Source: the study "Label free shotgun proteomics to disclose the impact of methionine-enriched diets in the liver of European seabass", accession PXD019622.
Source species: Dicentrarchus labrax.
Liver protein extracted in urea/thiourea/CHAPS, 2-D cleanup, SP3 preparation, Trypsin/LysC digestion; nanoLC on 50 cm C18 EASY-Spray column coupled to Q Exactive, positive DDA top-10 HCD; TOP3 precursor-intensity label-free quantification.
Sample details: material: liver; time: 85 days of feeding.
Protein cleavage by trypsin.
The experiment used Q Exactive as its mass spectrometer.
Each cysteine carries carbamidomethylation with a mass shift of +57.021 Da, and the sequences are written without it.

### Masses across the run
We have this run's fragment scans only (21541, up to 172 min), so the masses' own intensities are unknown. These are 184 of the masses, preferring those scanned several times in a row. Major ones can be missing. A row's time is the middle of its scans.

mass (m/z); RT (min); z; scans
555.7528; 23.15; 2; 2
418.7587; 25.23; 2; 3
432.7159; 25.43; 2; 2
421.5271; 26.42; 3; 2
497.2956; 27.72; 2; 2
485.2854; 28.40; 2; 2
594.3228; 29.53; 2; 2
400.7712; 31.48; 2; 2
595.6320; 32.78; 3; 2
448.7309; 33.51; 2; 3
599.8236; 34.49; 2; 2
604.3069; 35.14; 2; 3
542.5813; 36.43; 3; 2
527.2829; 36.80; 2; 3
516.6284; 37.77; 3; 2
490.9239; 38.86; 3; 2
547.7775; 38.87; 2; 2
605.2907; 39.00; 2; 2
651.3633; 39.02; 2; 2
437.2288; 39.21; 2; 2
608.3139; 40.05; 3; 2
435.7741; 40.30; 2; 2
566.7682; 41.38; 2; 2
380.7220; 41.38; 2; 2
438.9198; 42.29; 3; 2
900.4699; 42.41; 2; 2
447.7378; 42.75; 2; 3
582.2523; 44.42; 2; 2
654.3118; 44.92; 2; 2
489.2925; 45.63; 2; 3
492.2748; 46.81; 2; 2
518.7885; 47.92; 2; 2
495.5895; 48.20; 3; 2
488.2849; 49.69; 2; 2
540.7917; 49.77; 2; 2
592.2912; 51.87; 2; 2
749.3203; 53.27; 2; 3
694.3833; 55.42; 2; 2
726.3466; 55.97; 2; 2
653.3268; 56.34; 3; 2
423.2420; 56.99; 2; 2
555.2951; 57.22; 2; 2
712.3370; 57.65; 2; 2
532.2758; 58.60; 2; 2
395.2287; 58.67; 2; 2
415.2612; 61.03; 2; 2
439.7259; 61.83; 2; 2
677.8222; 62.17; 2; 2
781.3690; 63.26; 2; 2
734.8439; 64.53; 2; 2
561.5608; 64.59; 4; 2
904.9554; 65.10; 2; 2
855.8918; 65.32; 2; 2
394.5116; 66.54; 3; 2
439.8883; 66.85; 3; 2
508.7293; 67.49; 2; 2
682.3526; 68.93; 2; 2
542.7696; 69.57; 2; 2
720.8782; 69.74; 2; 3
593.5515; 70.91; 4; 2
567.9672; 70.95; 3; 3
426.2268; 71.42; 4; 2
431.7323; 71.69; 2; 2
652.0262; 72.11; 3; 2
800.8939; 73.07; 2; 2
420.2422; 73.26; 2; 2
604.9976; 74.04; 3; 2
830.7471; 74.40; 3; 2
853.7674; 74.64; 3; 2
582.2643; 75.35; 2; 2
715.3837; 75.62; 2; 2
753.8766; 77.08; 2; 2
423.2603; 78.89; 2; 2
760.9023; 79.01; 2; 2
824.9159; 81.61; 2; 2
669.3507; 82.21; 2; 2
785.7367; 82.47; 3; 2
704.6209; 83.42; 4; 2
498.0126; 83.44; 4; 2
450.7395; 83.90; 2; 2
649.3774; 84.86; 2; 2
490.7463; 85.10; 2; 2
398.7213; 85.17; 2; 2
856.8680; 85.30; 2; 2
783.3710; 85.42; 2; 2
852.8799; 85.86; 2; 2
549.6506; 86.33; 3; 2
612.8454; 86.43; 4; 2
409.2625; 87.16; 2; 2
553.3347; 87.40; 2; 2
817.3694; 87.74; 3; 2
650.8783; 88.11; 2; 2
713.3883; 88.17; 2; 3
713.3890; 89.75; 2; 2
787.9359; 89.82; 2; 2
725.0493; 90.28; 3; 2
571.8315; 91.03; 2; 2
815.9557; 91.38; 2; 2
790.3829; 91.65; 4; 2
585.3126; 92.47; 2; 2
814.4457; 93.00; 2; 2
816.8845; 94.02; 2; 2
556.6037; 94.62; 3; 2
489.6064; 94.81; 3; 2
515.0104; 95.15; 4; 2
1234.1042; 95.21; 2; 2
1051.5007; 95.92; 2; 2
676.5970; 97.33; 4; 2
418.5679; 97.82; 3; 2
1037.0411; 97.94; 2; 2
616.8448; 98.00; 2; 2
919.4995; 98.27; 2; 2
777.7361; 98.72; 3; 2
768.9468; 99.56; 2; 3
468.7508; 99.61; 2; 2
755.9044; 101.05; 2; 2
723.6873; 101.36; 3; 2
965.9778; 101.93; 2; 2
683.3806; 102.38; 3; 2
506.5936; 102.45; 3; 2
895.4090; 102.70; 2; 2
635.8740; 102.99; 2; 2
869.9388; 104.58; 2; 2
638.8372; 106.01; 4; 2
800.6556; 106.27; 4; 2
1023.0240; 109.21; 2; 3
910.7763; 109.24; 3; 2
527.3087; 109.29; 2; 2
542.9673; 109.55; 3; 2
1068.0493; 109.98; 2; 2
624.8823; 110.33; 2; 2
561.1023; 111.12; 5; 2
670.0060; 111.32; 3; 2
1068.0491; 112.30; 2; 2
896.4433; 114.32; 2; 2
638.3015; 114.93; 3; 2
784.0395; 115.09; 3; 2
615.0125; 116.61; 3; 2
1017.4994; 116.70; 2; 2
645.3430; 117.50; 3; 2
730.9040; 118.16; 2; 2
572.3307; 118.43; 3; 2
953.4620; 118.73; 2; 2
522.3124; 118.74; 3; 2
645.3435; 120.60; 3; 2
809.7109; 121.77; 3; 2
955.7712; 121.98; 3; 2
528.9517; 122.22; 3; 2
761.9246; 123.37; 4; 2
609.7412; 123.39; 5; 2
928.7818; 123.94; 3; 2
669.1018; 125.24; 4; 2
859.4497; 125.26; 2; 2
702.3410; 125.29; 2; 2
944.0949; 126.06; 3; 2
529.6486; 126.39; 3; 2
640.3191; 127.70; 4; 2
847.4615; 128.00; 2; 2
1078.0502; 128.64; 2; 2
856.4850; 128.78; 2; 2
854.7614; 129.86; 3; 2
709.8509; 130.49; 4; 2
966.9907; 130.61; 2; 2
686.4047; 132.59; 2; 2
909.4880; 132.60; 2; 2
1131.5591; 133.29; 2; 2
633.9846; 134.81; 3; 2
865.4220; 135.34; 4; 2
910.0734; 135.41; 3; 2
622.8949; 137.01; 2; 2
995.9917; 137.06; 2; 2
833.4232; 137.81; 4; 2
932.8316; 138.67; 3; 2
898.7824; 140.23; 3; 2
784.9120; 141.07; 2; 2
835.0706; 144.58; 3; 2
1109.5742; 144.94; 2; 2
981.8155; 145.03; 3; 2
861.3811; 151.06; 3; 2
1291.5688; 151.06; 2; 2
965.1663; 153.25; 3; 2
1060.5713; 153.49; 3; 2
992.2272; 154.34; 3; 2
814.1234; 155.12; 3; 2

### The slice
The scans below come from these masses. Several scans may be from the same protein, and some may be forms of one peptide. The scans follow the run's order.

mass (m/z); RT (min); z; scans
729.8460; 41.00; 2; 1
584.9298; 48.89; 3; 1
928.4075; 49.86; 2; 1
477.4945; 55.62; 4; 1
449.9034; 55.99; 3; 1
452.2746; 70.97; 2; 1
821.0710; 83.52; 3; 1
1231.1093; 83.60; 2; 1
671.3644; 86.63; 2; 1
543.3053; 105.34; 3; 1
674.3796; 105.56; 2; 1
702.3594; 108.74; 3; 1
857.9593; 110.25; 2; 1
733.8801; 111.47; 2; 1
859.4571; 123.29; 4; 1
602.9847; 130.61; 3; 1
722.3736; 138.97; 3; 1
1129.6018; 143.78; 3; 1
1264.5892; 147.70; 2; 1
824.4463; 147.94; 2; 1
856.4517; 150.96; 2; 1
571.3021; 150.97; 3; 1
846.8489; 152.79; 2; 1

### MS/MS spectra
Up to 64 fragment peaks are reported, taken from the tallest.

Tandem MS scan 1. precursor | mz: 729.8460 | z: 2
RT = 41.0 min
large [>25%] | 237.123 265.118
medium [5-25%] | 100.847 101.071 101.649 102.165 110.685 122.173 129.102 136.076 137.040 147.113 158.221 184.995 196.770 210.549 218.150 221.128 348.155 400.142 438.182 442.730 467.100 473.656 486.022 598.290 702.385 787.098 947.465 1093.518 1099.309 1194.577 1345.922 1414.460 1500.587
Candidates: {"TYTFDEVRDNAK": "fairly high, 90%"}
Fragment annotation:
a2: 237.123
b2: 265.118
y10: 1194.577
imm Y: 136.076
y9: 1093.518
y1: 147.113
y6: 702.385
y2: 218.150
y1-H2O: 129.102
b3-H2O: 348.155

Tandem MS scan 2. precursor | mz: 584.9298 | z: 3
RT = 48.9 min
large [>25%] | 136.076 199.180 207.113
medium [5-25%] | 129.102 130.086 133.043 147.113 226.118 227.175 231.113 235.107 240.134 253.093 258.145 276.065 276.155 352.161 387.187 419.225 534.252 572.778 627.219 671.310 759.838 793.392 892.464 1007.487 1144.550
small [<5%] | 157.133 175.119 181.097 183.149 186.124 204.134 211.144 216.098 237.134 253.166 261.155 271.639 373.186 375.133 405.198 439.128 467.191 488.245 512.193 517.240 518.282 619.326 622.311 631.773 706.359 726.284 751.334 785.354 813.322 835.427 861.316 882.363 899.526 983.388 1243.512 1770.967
Candidates: {"AYCDVHDVSSTLEEK": "high, 99%"}
Fragment annotation:
imm Y: 136.076
a2: 207.113
y1-H2O: 129.102
y9: 1007.487
y1: 147.113
y7: 793.392
y2-H2O: 258.145
y1-NH3: 130.086
y10: 1144.550
imm C(cam): 133.043
y2: 276.155
y10(2+): 572.778
CD internal: 276.065
b2: 235.107
y13(2+): 759.838
y3-H2O: 387.187
y12-NH3(2+): 671.310
HD internal: 253.093
y8: 892.464
DVH internal: 352.161
CDVH internal: 512.193
y11(2+): 622.311
VH internal: 237.134
CDV internal: 375.133
y6: 706.359
YCD internal: 439.128
y5: 619.326
y3: 405.198
y4: 518.282
DVHD internal: 467.191
b7: 861.316

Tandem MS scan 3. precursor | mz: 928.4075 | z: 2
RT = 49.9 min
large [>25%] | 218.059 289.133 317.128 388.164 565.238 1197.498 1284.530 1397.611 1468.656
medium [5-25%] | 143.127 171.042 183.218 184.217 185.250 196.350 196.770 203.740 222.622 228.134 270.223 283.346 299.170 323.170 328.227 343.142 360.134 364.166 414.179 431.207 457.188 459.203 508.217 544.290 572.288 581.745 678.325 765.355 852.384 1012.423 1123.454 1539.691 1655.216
Candidates: {"CGVAALSGQCSSLGGSCGK": "high, 99%"}
Fragment annotation:
b3: 317.128
y13: 1284.530
y6: 565.238
b2: 218.059
y12: 1197.498
b4: 388.164
y14: 1397.611
y15: 1468.656
a3: 289.133
y8: 765.355
b5: 459.203
y5: 508.217
a5: 431.207
y10: 1012.423
y9: 852.384
y7: 678.325
y16: 1539.691
a6: 544.290
y11-NH3: 1123.454
y3: 364.166
b6: 572.288
GVA internal: 228.134
GVAA internal: 299.170

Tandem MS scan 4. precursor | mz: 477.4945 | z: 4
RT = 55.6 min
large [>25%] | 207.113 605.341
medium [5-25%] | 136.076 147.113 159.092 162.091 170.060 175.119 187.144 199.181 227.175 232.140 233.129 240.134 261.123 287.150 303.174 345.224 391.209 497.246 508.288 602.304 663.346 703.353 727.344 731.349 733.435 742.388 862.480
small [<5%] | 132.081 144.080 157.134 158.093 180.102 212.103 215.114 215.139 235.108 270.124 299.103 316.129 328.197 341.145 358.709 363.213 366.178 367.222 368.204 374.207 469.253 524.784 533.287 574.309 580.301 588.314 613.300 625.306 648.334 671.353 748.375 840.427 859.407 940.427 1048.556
Candidates: {"SFRPNEQWEKPYLGR": "high, 99%"}
Fragment annotation:
y5: 605.341
a2: 207.113
imm W: 159.092
b5: 602.304
y4: 508.288
y6: 733.435
b3: 391.209
y1: 175.119
y3: 345.224
imm Y: 136.076
y5(2+): 303.174
y7: 862.480
b6: 731.349
y2: 232.140
PY internal: 261.123
PY-CO internal: 233.129
a6: 703.353
RPNE internal: 497.246
y9-NH3(2+): 580.301
b7: 859.407
b2: 235.108
PNE internal: 341.145
a5: 574.309
PN internal: 212.103
WE internal: 316.129
y2-NH3: 215.114
y8(2+): 524.784
y5-NH3: 588.314
y6(2+): 367.222
y1-NH3: 158.093
y6-NH3(2+): 358.709
PYL internal: 374.207
RPN internal: 368.204
y8: 1048.556
b6(2+): 366.178
y3-NH3: 328.197
a3: 363.213

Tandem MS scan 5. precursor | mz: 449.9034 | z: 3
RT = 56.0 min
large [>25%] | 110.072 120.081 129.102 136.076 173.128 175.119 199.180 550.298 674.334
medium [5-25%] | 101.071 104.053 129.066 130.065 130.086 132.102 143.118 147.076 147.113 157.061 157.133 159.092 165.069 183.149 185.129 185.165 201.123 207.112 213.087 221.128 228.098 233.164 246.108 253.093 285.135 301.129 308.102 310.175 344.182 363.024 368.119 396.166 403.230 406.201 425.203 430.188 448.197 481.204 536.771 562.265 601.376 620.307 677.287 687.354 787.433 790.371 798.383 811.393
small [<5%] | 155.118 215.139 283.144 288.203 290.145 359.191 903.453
Candidates: {"ILFYHPSDVEK": "fairly high, 90%"}
Fragment annotation:
imm H: 110.072
imm F: 120.081
y1-H2O: 129.102
y6: 674.334
imm Y: 136.076
a2: 199.180
y1: 147.113
y1-NH3: 130.086
FYH internal: 448.197
y7(2+): 406.201
y7: 811.393
b9(2+): 536.771

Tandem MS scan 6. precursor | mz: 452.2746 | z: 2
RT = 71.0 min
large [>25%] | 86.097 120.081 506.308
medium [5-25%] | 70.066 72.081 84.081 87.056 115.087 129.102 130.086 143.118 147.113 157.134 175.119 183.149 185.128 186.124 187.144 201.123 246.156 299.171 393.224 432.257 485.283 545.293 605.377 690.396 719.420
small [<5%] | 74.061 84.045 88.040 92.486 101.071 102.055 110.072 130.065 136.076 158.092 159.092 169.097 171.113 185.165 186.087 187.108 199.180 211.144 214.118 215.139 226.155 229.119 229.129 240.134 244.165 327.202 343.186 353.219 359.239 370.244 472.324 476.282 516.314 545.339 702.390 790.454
Candidates: {"LANVLFAR": "high, 99%"}
Fragment annotation:
imm L/I: 86.097
imm F: 120.081
y4: 506.308
a2: 157.134
imm V: 72.081
b2: 185.128
y1: 175.119
y6: 719.420
y3: 393.224
imm N: 87.056
NV-CO internal: 186.124
b3: 299.171
y2: 246.156
y5: 605.377
NV internal: 214.118
y7: 790.454
AN internal: 186.087
y1-NH3: 158.092
y6-NH3: 702.390
y2-NH3: 229.129
NVL internal: 327.202

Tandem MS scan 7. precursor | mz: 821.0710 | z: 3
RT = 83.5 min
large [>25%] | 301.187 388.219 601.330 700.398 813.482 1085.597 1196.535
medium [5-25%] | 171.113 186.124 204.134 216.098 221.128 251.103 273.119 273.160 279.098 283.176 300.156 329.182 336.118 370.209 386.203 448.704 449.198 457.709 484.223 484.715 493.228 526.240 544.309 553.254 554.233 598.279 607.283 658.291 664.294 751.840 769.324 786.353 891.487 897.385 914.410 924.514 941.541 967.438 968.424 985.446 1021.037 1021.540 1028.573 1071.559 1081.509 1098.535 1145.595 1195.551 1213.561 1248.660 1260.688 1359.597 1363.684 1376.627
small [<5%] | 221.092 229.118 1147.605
Candidates: {"QGTFHSQQALDYGSQLVGGVSPGK": "fairly high, 90%"}
Fragment annotation:
y3: 301.187
y7: 601.330
y8: 700.398
y4: 388.219
y9: 813.482
b11-NH3: 1196.535
y12: 1085.597
b9-NH3: 968.424
b8-NH3: 897.385
y2: 204.134
y6: 544.309
b10-NH3: 1081.509
b11: 1213.561
b7-NH3: 769.324
b9: 985.446
DY-CO internal: 251.103
SQ internal: 216.098
b11-H2O(2+): 598.279
b7: 786.353
y13: 1248.660
b10: 1098.535
y14: 1363.684
b9-NH3(2+): 484.715
b11(2+): 607.283
b8-H2O(2+): 448.704
b9(2+): 493.228
b8-NH3(2+): 449.198
y11: 1028.573
b11-H2O: 1195.551
b5-NH3: 554.233
y10-NH3: 924.514
y3-H2O: 283.176
y4-H2O: 370.209
DY internal: 279.098
b9-H2O(2+): 484.223
y10: 941.541
DYG internal: 336.118
ALD internal: 300.156
SQL internal: 329.182
b12-NH3: 1359.597
b5-H2O: 553.254
b9-H2O: 967.438
y2-H2O: 186.124
b8(2+): 457.709
b14-H2O(2+): 751.840
b6: 658.291
b8: 914.410
GSQL internal: 386.203
GSQ internal: 273.119
b12: 1376.627
LD internal: 229.118
YG internal: 221.092

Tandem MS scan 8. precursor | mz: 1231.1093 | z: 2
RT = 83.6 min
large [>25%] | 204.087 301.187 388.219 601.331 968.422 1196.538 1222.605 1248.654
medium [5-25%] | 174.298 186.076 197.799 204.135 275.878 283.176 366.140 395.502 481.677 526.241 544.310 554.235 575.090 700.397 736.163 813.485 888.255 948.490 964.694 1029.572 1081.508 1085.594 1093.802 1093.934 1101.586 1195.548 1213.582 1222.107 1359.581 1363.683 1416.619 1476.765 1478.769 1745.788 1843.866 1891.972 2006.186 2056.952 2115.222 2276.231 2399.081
Same neutral mass as scan 7, in a different charge state and at about the same time. The peaks in common include scan 7's y4, y6, y7, y8, y9, y12, y13 and y14.
Candidates: {"QGTFHSQQALDYGSQLVGGVSPGK": "fairly high, 90%"}
Fragment annotation:
y3: 301.187
y7: 601.331
y4: 388.219
parent-NH3(2+): 1222.605
b9-NH3: 968.422
b11-NH3: 1196.538
y13: 1248.654
b17-NH3: 1843.866
y2: 204.135
y8: 700.397
b10-NH3: 1081.508
parent-H2O(2+): 1222.107
y3-H2O: 283.176
y9: 813.485
y6: 544.310
y15: 1476.765
y12: 1085.594
y14: 1363.683
b11-H2O: 1195.548
b20-NH3: 2056.952
b12-NH3: 1359.581
b13-NH3: 1416.619
b5-NH3: 554.235

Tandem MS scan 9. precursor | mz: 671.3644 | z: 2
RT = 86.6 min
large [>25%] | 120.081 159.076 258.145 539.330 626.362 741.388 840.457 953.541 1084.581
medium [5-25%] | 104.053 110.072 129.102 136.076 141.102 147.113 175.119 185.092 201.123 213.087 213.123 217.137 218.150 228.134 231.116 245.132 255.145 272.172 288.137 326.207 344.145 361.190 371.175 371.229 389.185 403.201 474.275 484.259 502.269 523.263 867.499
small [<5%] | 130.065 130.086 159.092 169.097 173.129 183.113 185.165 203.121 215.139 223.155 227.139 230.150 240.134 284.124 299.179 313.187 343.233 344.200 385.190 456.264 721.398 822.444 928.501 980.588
Candidates: {"TGVMLVDSPGLPR": "high, 99%"}
Fragment annotation:
y6: 626.362
y8: 840.457
y7: 741.388
b3: 258.145
y9: 953.541
y5: 539.330
y10: 1084.581
b2: 159.076
y2: 272.172
ML-CO internal: 217.137
ML internal: 245.132
imm M: 104.053
b4: 389.185
b5: 502.269
y1: 175.119
y2-NH3: 255.145
a5: 474.275
b5-H2O: 484.259
a4: 361.190
GVM internal: 288.137
VM internal: 231.116
SP internal: 185.092
b4-H2O: 371.175
a3: 230.150
VML internal: 344.200
b3-H2O: 240.134
VM-CO internal: 203.121
y8-H2O: 822.444

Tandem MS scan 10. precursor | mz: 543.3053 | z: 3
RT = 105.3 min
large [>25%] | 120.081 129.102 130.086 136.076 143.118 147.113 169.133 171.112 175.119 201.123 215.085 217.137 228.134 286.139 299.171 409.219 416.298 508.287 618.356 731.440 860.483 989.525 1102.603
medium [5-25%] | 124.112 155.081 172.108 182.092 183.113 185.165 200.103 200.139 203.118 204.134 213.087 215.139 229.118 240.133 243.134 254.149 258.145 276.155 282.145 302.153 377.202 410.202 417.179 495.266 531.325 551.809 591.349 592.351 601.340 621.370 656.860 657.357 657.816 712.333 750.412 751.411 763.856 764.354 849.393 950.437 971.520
Candidates: {"QAVQVLEELSDKLR": "high, 99%"}
Fragment annotation:
y5: 618.356
y8: 989.525
y6: 731.440
y7: 860.483
b5-H2O: 508.287
b4-H2O: 409.219
y3: 416.298
y1: 175.119
b3: 299.171
y9: 1102.603
y4: 531.325
a2: 172.108
b6-H2O: 621.370
y9(2+): 551.809
y3-NH3(2+): 200.139
y10(2+): 601.340
y11-NH3(2+)+i: 657.357
b2: 200.103
b4-NH3: 410.202
b2-H2O: 182.092
y11-NH3(2+): 656.860
b3-NH3: 282.145
y8(2+): 495.266
y8-H2O: 971.520
Looks chimeric with: IMGLDLPDGGHLTHGFMTEK, charge 4, m/z 543.02; its peaks: y1 147.113, y2 276.155, b3 302.153, y3 377.202, y6 712.333, y7 849.393, y8 950.437

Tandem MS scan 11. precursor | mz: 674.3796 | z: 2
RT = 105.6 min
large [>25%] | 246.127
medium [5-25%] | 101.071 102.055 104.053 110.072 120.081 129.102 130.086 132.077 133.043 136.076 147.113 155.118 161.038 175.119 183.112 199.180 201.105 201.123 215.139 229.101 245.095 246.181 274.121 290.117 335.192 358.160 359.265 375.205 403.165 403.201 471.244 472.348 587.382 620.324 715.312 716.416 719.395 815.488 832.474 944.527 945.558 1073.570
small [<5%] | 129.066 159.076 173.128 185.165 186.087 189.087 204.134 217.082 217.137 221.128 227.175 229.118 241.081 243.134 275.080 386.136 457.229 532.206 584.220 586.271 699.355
Candidates: {"TGMILLVGEVTSK": "high, 99%"}
Fragment annotation:
imm M: 104.053
y1: 147.113
y1-H2O: 129.102
b3: 290.117
y6: 620.324
y8: 832.474
y9: 945.558
y1-NH3: 130.086
imm E: 102.055
y7: 719.395
b4: 403.201
y3: 335.192
a4: 375.205
b2: 159.076
Looks chimeric with: CLEEVEDLIVK, charge 2, m/z 673.85; its peaks: y2 246.181, b2 274.121, y3 359.265, b3 403.165, y4 472.348, b4 532.206, y6 716.416, y7 815.488, y8 944.527, y9 1073.570

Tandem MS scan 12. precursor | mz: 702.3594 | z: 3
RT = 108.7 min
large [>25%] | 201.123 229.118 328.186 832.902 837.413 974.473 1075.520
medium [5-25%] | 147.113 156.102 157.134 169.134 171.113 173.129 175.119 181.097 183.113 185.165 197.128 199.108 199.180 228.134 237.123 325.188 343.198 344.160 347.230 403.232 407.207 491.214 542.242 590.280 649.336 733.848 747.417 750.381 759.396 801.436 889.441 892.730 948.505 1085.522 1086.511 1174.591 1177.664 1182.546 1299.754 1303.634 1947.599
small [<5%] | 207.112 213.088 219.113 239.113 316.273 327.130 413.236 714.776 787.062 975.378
Candidates: {"DIVLPTYEVTHSTLETMR": "high, 99%"}
Fragment annotation:
a2: 201.123
b2: 229.118
b3: 328.186
y9: 1075.520
y7: 837.413
y14(2+): 832.902
y8: 974.473
y1: 175.119
PTYE internal: 491.214
PT-CO internal: 171.113
y10: 1174.591
PT internal: 199.108
y15(2+): 889.441
y11: 1303.634
PT-H2O internal: 181.097
y12(2+): 733.848
PTYEV internal: 590.280
y6: 750.381
y3: 407.207
y5: 649.336
TH internal: 239.113
Looks chimeric with: LTQIFPEDISLK, charge 2, m/z 702.39; its peaks: y1 147.113, b3 343.198, y3 347.230, y7 801.436, y8 948.505

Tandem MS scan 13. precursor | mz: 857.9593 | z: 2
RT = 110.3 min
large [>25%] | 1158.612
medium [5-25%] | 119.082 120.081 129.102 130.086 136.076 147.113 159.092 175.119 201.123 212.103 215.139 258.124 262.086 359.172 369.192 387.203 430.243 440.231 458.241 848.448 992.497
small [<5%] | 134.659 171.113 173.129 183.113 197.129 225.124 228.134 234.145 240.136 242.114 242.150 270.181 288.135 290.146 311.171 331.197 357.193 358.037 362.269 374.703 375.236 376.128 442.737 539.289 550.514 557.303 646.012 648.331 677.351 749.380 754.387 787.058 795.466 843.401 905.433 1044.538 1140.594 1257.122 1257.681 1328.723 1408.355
Candidates: {"VTWAVPNVVTASDISR": "high, 99%"}
Fragment annotation:
y11: 1158.612
b4: 458.241
imm W: 159.092
WA internal: 258.124
y1: 175.119
TWA internal: 359.172
b3-H2O: 369.192
b3: 387.203
a4: 430.243
b4-H2O: 440.231
y8: 848.448
PN internal: 212.103
b2: 201.123
y7: 749.380
y6: 648.331
y3: 375.236
a2: 173.129
y13: 1328.723
y10-NH3: 1044.538
TW internal: 288.135
y12: 1257.681
VPN internal: 311.171
WAV internal: 357.193
AV internal: 171.113
b2-H2O: 183.113
b5: 557.303
VP internal: 197.129
y11-H2O: 1140.594

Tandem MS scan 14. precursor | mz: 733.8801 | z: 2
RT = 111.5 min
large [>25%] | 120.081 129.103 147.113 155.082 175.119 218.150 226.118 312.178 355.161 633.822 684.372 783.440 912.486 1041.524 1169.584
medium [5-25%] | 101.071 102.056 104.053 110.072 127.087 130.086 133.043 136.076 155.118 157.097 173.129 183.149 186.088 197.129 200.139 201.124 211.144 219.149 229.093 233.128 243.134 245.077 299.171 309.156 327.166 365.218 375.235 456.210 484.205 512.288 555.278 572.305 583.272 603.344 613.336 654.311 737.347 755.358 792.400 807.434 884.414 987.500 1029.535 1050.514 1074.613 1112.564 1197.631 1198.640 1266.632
Candidates: {"LSPGAEEVATFFAK": "high, 99%"}
Fragment annotation:
imm F: 120.081
y12(2+): 633.822
PG internal: 155.082
PGA internal: 226.118
y11: 1169.584
y1-H2O: 129.103
y6: 684.372
y1: 147.113
y8: 912.486
PGAE internal: 355.161
y7: 783.440
y2: 218.150
y9: 1041.524
y1-NH3: 130.086
y3: 365.218
y10: 1112.564
a2: 173.129
PGAEE internal: 484.205
b2: 201.124
y5: 613.336
PG-CO internal: 127.087
imm E: 102.056
y4: 512.288
PGAEEV internal: 583.272
y12: 1266.632
y2-H2O: 200.139
b6: 555.278

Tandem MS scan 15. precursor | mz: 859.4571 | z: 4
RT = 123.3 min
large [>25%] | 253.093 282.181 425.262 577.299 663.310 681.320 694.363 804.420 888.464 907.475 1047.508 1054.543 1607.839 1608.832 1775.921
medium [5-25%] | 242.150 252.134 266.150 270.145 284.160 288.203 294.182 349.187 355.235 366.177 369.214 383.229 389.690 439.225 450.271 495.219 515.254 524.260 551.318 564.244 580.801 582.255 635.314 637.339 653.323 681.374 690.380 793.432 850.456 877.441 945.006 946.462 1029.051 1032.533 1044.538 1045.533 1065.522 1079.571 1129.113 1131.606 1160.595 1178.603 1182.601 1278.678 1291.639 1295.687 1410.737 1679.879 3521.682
Candidates: {"DHLESVPVSTIVTPALPAPTNLQFGGVGPDHIR": "high, 99%"}
Fragment annotation:
b6-H2O: 663.310
b6: 681.320
y17: 1775.921
y17(2+): 888.464
b10-H2O: 1047.508
y15+i: 1608.832
y6: 694.363
y15(2+): 804.420
b2: 253.093
y10: 1054.543
y15: 1607.839
PAL internal: 282.181
y9: 907.475
y3: 425.262
TPA internal: 270.145
b8: 877.441
b4: 495.219
PAP internal: 266.150
b5-H2O: 564.244
y20(2+): 1029.051
b10: 1065.522
y18(2+): 945.006
y11: 1182.601
b3: 366.177
b9-H2O: 946.462
b10-H2O(2+): 524.260
y8: 850.456
b5: 582.255
b7(2+): 389.690
SVPV internal: 383.229
PALPA internal: 450.271
y12: 1295.687
y21(2+): 1079.571
b8(2+): 439.225
b11-H2O: 1160.595
b11-H2O(2+): 580.801
a6: 653.323
b11: 1178.603
SVP internal: 284.160
y2: 288.203
y7: 793.432
y22(2+): 1129.113
VTPA internal: 369.214
TPA-H2O internal: 252.134
LQ internal: 242.150
y5: 637.339

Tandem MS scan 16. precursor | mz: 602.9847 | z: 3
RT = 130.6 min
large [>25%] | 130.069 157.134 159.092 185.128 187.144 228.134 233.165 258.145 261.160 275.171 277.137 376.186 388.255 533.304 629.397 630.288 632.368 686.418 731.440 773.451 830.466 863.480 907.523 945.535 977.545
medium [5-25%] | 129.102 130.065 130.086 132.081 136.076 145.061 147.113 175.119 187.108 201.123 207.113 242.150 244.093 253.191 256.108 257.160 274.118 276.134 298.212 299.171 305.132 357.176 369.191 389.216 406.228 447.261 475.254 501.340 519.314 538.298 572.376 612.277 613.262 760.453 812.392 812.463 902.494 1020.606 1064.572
Candidates: {"WSIENISFGSGGALLQK": "high, 99%"}
Fragment annotation:
y9: 830.466
y7: 686.418
y8: 773.451
imm W: 159.092
y3: 388.255
y2-NH3: 258.145
y6: 629.397
y10: 977.545
b5: 630.288
y2: 275.171
y4: 501.340
y1-H2O: 129.102
IEN internal: 357.176
b2: 274.118
GAL internal: 242.150
y1: 147.113
y2-H2O: 257.160
y1-NH3: 130.086
b5-NH3: 613.262
b7-H2O: 812.392
ALL internal: 298.212
b5-H2O: 612.277
y9-H2O: 812.463
y11: 1064.572
GGAL internal: 299.171
y5: 572.376
b2-H2O: 256.108
b3-H2O: 369.191
Looks chimeric with: FLDVVVSALSR, charge 2, m/z 603.35; its peaks: y1 175.119, b2 261.160, b3 376.186, b4 475.254, y5 533.304, y6 632.368, y7 731.440, y9 945.535

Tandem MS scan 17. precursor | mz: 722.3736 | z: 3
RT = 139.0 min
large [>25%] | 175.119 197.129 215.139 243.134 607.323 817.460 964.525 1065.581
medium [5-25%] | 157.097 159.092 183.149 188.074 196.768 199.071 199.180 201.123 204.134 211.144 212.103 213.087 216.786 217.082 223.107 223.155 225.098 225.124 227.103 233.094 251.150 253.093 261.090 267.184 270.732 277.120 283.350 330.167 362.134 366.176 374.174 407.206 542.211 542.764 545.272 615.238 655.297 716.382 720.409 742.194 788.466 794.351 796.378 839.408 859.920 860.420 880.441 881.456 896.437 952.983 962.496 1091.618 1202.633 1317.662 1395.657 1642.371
Candidates: {"ELYSEILDHTFPITVTMR": "fairly high, 90%"}
Fragment annotation:
y7: 817.460
a2: 215.139
y5: 607.323
y9: 1065.581
y1: 175.119
y8: 964.525
b2: 243.134
TM internal: 233.094
y16-H2O(2+): 952.983
PI-CO internal: 183.149
y11: 1317.662
y10: 1202.633
DH internal: 253.093
y6: 720.409
SE-H2O internal: 199.071
SEI internal: 330.167
TV internal: 201.123
LDH internal: 366.176
b2-H2O: 225.124
y3: 407.206
PI internal: 211.144
DH-CO internal: 225.098
SE internal: 217.082

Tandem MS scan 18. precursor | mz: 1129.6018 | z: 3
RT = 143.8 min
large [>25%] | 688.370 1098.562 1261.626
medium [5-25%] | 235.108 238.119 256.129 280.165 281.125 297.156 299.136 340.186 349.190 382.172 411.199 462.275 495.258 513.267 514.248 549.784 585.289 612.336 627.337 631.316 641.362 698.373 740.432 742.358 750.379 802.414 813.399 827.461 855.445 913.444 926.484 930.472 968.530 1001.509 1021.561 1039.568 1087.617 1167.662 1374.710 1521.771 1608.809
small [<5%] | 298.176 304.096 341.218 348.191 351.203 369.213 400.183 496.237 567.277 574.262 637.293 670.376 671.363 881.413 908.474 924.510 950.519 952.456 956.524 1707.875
Candidates: not identified

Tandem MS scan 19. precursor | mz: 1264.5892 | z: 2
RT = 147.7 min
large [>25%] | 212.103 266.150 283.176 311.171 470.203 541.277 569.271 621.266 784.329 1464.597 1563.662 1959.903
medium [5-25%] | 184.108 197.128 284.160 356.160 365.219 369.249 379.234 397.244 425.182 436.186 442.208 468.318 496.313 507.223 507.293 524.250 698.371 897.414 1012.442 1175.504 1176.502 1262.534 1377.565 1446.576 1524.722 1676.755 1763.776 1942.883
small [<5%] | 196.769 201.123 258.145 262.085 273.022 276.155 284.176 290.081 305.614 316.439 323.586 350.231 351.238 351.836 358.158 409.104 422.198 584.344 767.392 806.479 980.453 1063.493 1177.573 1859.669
Candidates: {"(pyro)-QFPNVPVSIVSDSYDIYNACEK": "high, 99%"}
Fragment annotation:
b5: 569.271
PN internal: 212.103
b4: 470.203
y17: 1959.903
PVS-H2O internal: 266.150
y6: 784.329
y12: 1464.597
y5: 621.266
y13: 1563.662
a5: 541.277
PNV internal: 311.171
y3: 436.186
y15: 1763.776
y10: 1262.534
PVSI internal: 397.244
y7: 897.414
PVSIV internal: 496.313
PVS internal: 284.160
PN-CO internal: 184.108
y4: 507.223
y8: 1012.442
a4: 442.208
y11: 1377.565
y17-NH3: 1942.883
VP internal: 197.128
b3: 356.160
y14: 1676.755
PNVPV internal: 507.293
y12-H2O: 1446.576
y9+i: 1176.502
y9: 1175.504
y17(2+): 980.453
y2: 276.155
CE internal: 290.081
y2-H2O: 258.145
SI internal: 201.123
CE-CO internal: 262.085

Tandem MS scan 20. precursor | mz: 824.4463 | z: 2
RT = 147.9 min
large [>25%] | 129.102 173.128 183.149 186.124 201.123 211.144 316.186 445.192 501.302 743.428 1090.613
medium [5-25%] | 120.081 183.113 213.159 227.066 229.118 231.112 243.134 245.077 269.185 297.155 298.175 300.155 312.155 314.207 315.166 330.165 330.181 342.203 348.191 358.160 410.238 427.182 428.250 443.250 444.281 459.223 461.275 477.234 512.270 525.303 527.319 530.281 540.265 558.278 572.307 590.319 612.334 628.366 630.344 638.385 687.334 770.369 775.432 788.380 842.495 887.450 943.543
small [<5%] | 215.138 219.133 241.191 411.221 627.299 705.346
Candidates: {"SLEDIFTVLEGKPLS": "high, 99%"}
Fragment annotation:
a2: 173.128
b2: 201.123
b4: 445.192
y3: 316.186
GK internal: 186.124
PL internal: 211.144
y5: 501.302
y7: 743.428
PL-CO internal: 183.149
y10: 1090.613
b4-H2O: 427.182
EGK internal: 315.166
ED internal: 245.077
LED internal: 358.160
y9: 943.543
y6: 630.344
a5: 530.281
b3: 330.165
b5: 558.278
imm F: 120.081
LEGK internal: 428.250
EGK-H2O internal: 297.155
b5-H2O: 540.265
FTV-H2O internal: 330.181
LE internal: 243.134
y8: 842.495
y4: 444.281
FTV internal: 348.191
VL internal: 213.159
y6-H2O: 612.334
TVL internal: 314.207
b3-H2O: 312.155
b6-H2O: 687.334
TVLE internal: 443.250
b7-H2O: 788.380
IFTV internal: 461.275
DIFT internal: 477.234
b8-H2O: 887.450
ED-H2O internal: 227.066
y3-H2O: 298.175
LEG internal: 300.155
b2-H2O: 183.113
VLE internal: 342.203
DI internal: 229.118
y2: 219.133
b6: 705.346
LE-CO internal: 215.138

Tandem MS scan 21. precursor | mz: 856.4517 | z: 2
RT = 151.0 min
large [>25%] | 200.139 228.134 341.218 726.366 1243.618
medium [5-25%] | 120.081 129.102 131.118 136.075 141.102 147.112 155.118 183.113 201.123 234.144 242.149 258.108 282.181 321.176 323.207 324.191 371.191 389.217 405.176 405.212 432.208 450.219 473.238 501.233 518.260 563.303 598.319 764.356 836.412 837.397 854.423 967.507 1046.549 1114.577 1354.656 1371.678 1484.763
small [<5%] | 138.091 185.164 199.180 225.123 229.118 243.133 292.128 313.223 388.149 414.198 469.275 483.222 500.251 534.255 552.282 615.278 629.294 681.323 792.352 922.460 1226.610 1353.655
Candidates: {"NLLQEFIQYIESSK": "high, 99%"}
Fragment annotation:
a2: 200.139
b2: 228.134
b3: 341.218
y6: 726.366
y10: 1243.618
y7: 854.423
LQ internal: 242.149
y9: 1114.577
y4: 450.219
y8: 967.507
imm F: 120.081
y3: 321.176
y11: 1371.678
y5: 563.303
y11-NH3: 1354.656
y7-NH3: 837.397
QE internal: 258.108
y4-H2O: 432.208
imm Y: 136.075
y12: 1484.763
b3-NH3: 324.191
b3-H2O: 323.207
LQE internal: 371.191
FIQ internal: 389.217
QEF internal: 405.176
IQY internal: 405.212
b5: 598.319
y1: 147.112
y1-H2O: 129.102
y2: 234.144
y7-H2O: 836.412
LQEF internal: 518.260
QYIE internal: 534.255
IE-H2O internal: 225.123
QY internal: 292.128
b4: 469.275
FIQY internal: 552.282
a3: 313.223
IE internal: 243.133
y11-H2O: 1353.655

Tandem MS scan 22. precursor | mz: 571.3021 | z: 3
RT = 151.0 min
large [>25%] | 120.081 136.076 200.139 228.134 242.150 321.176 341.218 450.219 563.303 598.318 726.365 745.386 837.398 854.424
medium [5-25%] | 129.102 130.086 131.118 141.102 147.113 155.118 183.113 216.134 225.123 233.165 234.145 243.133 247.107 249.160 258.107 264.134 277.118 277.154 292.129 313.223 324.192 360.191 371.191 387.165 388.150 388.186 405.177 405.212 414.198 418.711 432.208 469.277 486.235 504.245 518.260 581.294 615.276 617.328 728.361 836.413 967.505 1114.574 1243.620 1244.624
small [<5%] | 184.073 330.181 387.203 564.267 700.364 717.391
The same neutral mass as scan 21, in a different charge state and at about the same time. Shared peaks include scan 21's y3, y4, y5, y6, y7, y8, y9 and y10.
Candidates: {"NLLQEFIQYIESSK": "high, 99%"}
Fragment annotation:
imm F: 120.081
y6: 726.365
a2: 200.139
y4: 450.219
y3: 321.176
imm Y: 136.076
y5: 563.303
y7: 854.424
y7-NH3: 837.398
b5: 598.318
b2: 228.134
b3: 341.218
LQ internal: 242.150
b6: 745.386
y4-H2O: 432.208
YI-CO internal: 249.160
LQE internal: 371.191
y2: 234.145
QEF internal: 405.177
y1-H2O: 129.102
QE internal: 258.107
b6-NH3: 728.361
y7-H2O(2+): 418.711
y7-H2O: 836.413
y1: 147.113
YI internal: 277.154
b4: 469.277
y8: 967.505
IE internal: 243.133
y1-NH3: 130.086
LQEF internal: 518.260
IQY internal: 405.212
IE-H2O internal: 225.123
y10+i: 1244.624
b5-NH3: 581.294
y2-H2O: 216.134
QY-CO internal: 264.134
y9: 1114.574
a3: 313.223
y10: 1243.620
EF internal: 277.118
QEF-H2O internal: 387.165
b3-NH3: 324.192
QY internal: 292.129
a6: 717.391

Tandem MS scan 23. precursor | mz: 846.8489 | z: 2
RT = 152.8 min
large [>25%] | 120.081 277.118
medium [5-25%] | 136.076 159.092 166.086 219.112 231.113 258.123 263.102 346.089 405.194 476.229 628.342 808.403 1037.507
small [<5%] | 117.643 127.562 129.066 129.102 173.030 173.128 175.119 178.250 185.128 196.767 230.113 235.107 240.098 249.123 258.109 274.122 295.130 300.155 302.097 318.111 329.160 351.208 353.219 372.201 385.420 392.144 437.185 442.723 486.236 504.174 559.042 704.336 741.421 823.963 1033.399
Candidates: {"FAWAIDMADDDFEF": "fairly high, 90%"}
Fragment annotation:
imm F: 120.081
y2-H2O: 277.118
imm W: 159.092
y1: 166.086
b4: 476.229
b3: 405.194
DF internal: 263.102
AW internal: 258.123
DDD internal: 346.089
b2: 219.112
DMA internal: 318.111
DF-CO internal: 235.107
WAID internal: 486.236
AI internal: 185.128
ADD internal: 302.097
b6: 704.336
AWA internal: 329.160
DFE internal: 392.144
AID internal: 300.155
y2: 295.130

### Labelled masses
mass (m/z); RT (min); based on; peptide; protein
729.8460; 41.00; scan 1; TYTFDEVRDNAK; nampt1
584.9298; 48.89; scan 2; AYCDVHDVSSTLEEK; Regulator of microtubule dynamics protein 2 (A0A8C4FA86)
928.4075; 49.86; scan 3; CGVAALSGQCSSLGGSCGK; mfap2
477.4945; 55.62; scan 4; SFRPNEQWEKPYLGR; fn1b
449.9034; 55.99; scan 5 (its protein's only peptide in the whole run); ILFYHPSDVEK; CCZ1 homolog, vacuolar protein trafficking and biogenesis associated (A0A8C4GSK4) (rests on one peptide)
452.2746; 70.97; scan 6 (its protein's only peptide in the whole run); LANVLFAR; rdh12 (rests on one peptide)
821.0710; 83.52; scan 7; QGTFHSQQALDYGSQLVGGVSPGK; SUCLG1
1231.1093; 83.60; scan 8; QGTFHSQQALDYGSQLVGGVSPGK; SUCLG1
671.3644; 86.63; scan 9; TGVMLVDSPGLPR; Regulator of microtubule dynamics protein 2 (A0A8C4FA86)
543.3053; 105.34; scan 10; QAVQVLEELSDKLR; sh3gl1b
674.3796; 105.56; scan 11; TGMILLVGEVTSK; S-adenosylmethionine synthase (A0A8C4HQQ8)
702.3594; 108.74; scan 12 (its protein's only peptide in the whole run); DIVLPTYEVTHSTLETMR; poglut3 (rests on one peptide)
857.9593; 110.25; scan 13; VTWAVPNVVTASDISR; fn1b
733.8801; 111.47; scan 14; LSPGAEEVATFFAK; top1a
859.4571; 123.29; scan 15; DHLESVPVSTIVTPALPAPTNLQFGGVGPDHIR; fn1b
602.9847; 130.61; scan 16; WSIENISFGSGGALLQK; nampt1
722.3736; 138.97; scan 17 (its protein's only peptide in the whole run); ELYSEILDHTFPITVTMR; mrpl28 (rests on one peptide)
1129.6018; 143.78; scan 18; unlabelled; -
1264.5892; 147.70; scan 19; (pyro)-QFPNVPVSIVSDSYDIYNACEK; nampt1
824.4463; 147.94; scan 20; SLEDIFTVLEGKPLS; cpt2
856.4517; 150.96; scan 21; NLLQEFIQYIESSK; DDRGK domain-containing protein 1 (A0A8P4KSX0)
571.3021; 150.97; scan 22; NLLQEFIQYIESSK; DDRGK domain-containing protein 1 (A0A8P4KSX0)
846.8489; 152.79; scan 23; FAWAIDMADDDFEF; top1a

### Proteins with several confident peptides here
- Scans 1, 16 and 19: 3 peptides of Nicotinamide phosphoribosyltransferase (nampt1, A0A8C4IQ39). These scans cover residues 267-288, 372-388 and 469-480 of its 491 residues.
- Scans 2 and 9: 2 peptides of Regulator of microtubule dynamics protein 2 (LOC127379365, A0A8C4FA86). These scans cover residues 52-64 and 223-237 of its 410 residues.
- Scans 4, 13 and 15: 3 peptides of Fibronectin (fn1b, A0A8C4HY70). These scans cover residues 56-70 and 1241-1289 of its 2368 residues.
- Scans 14 and 23: 2 peptides of DNA topoisomerase I (top1a, A0A8C4DXE0). These scans cover residues 252-265 and 755-768 of its 768 residues.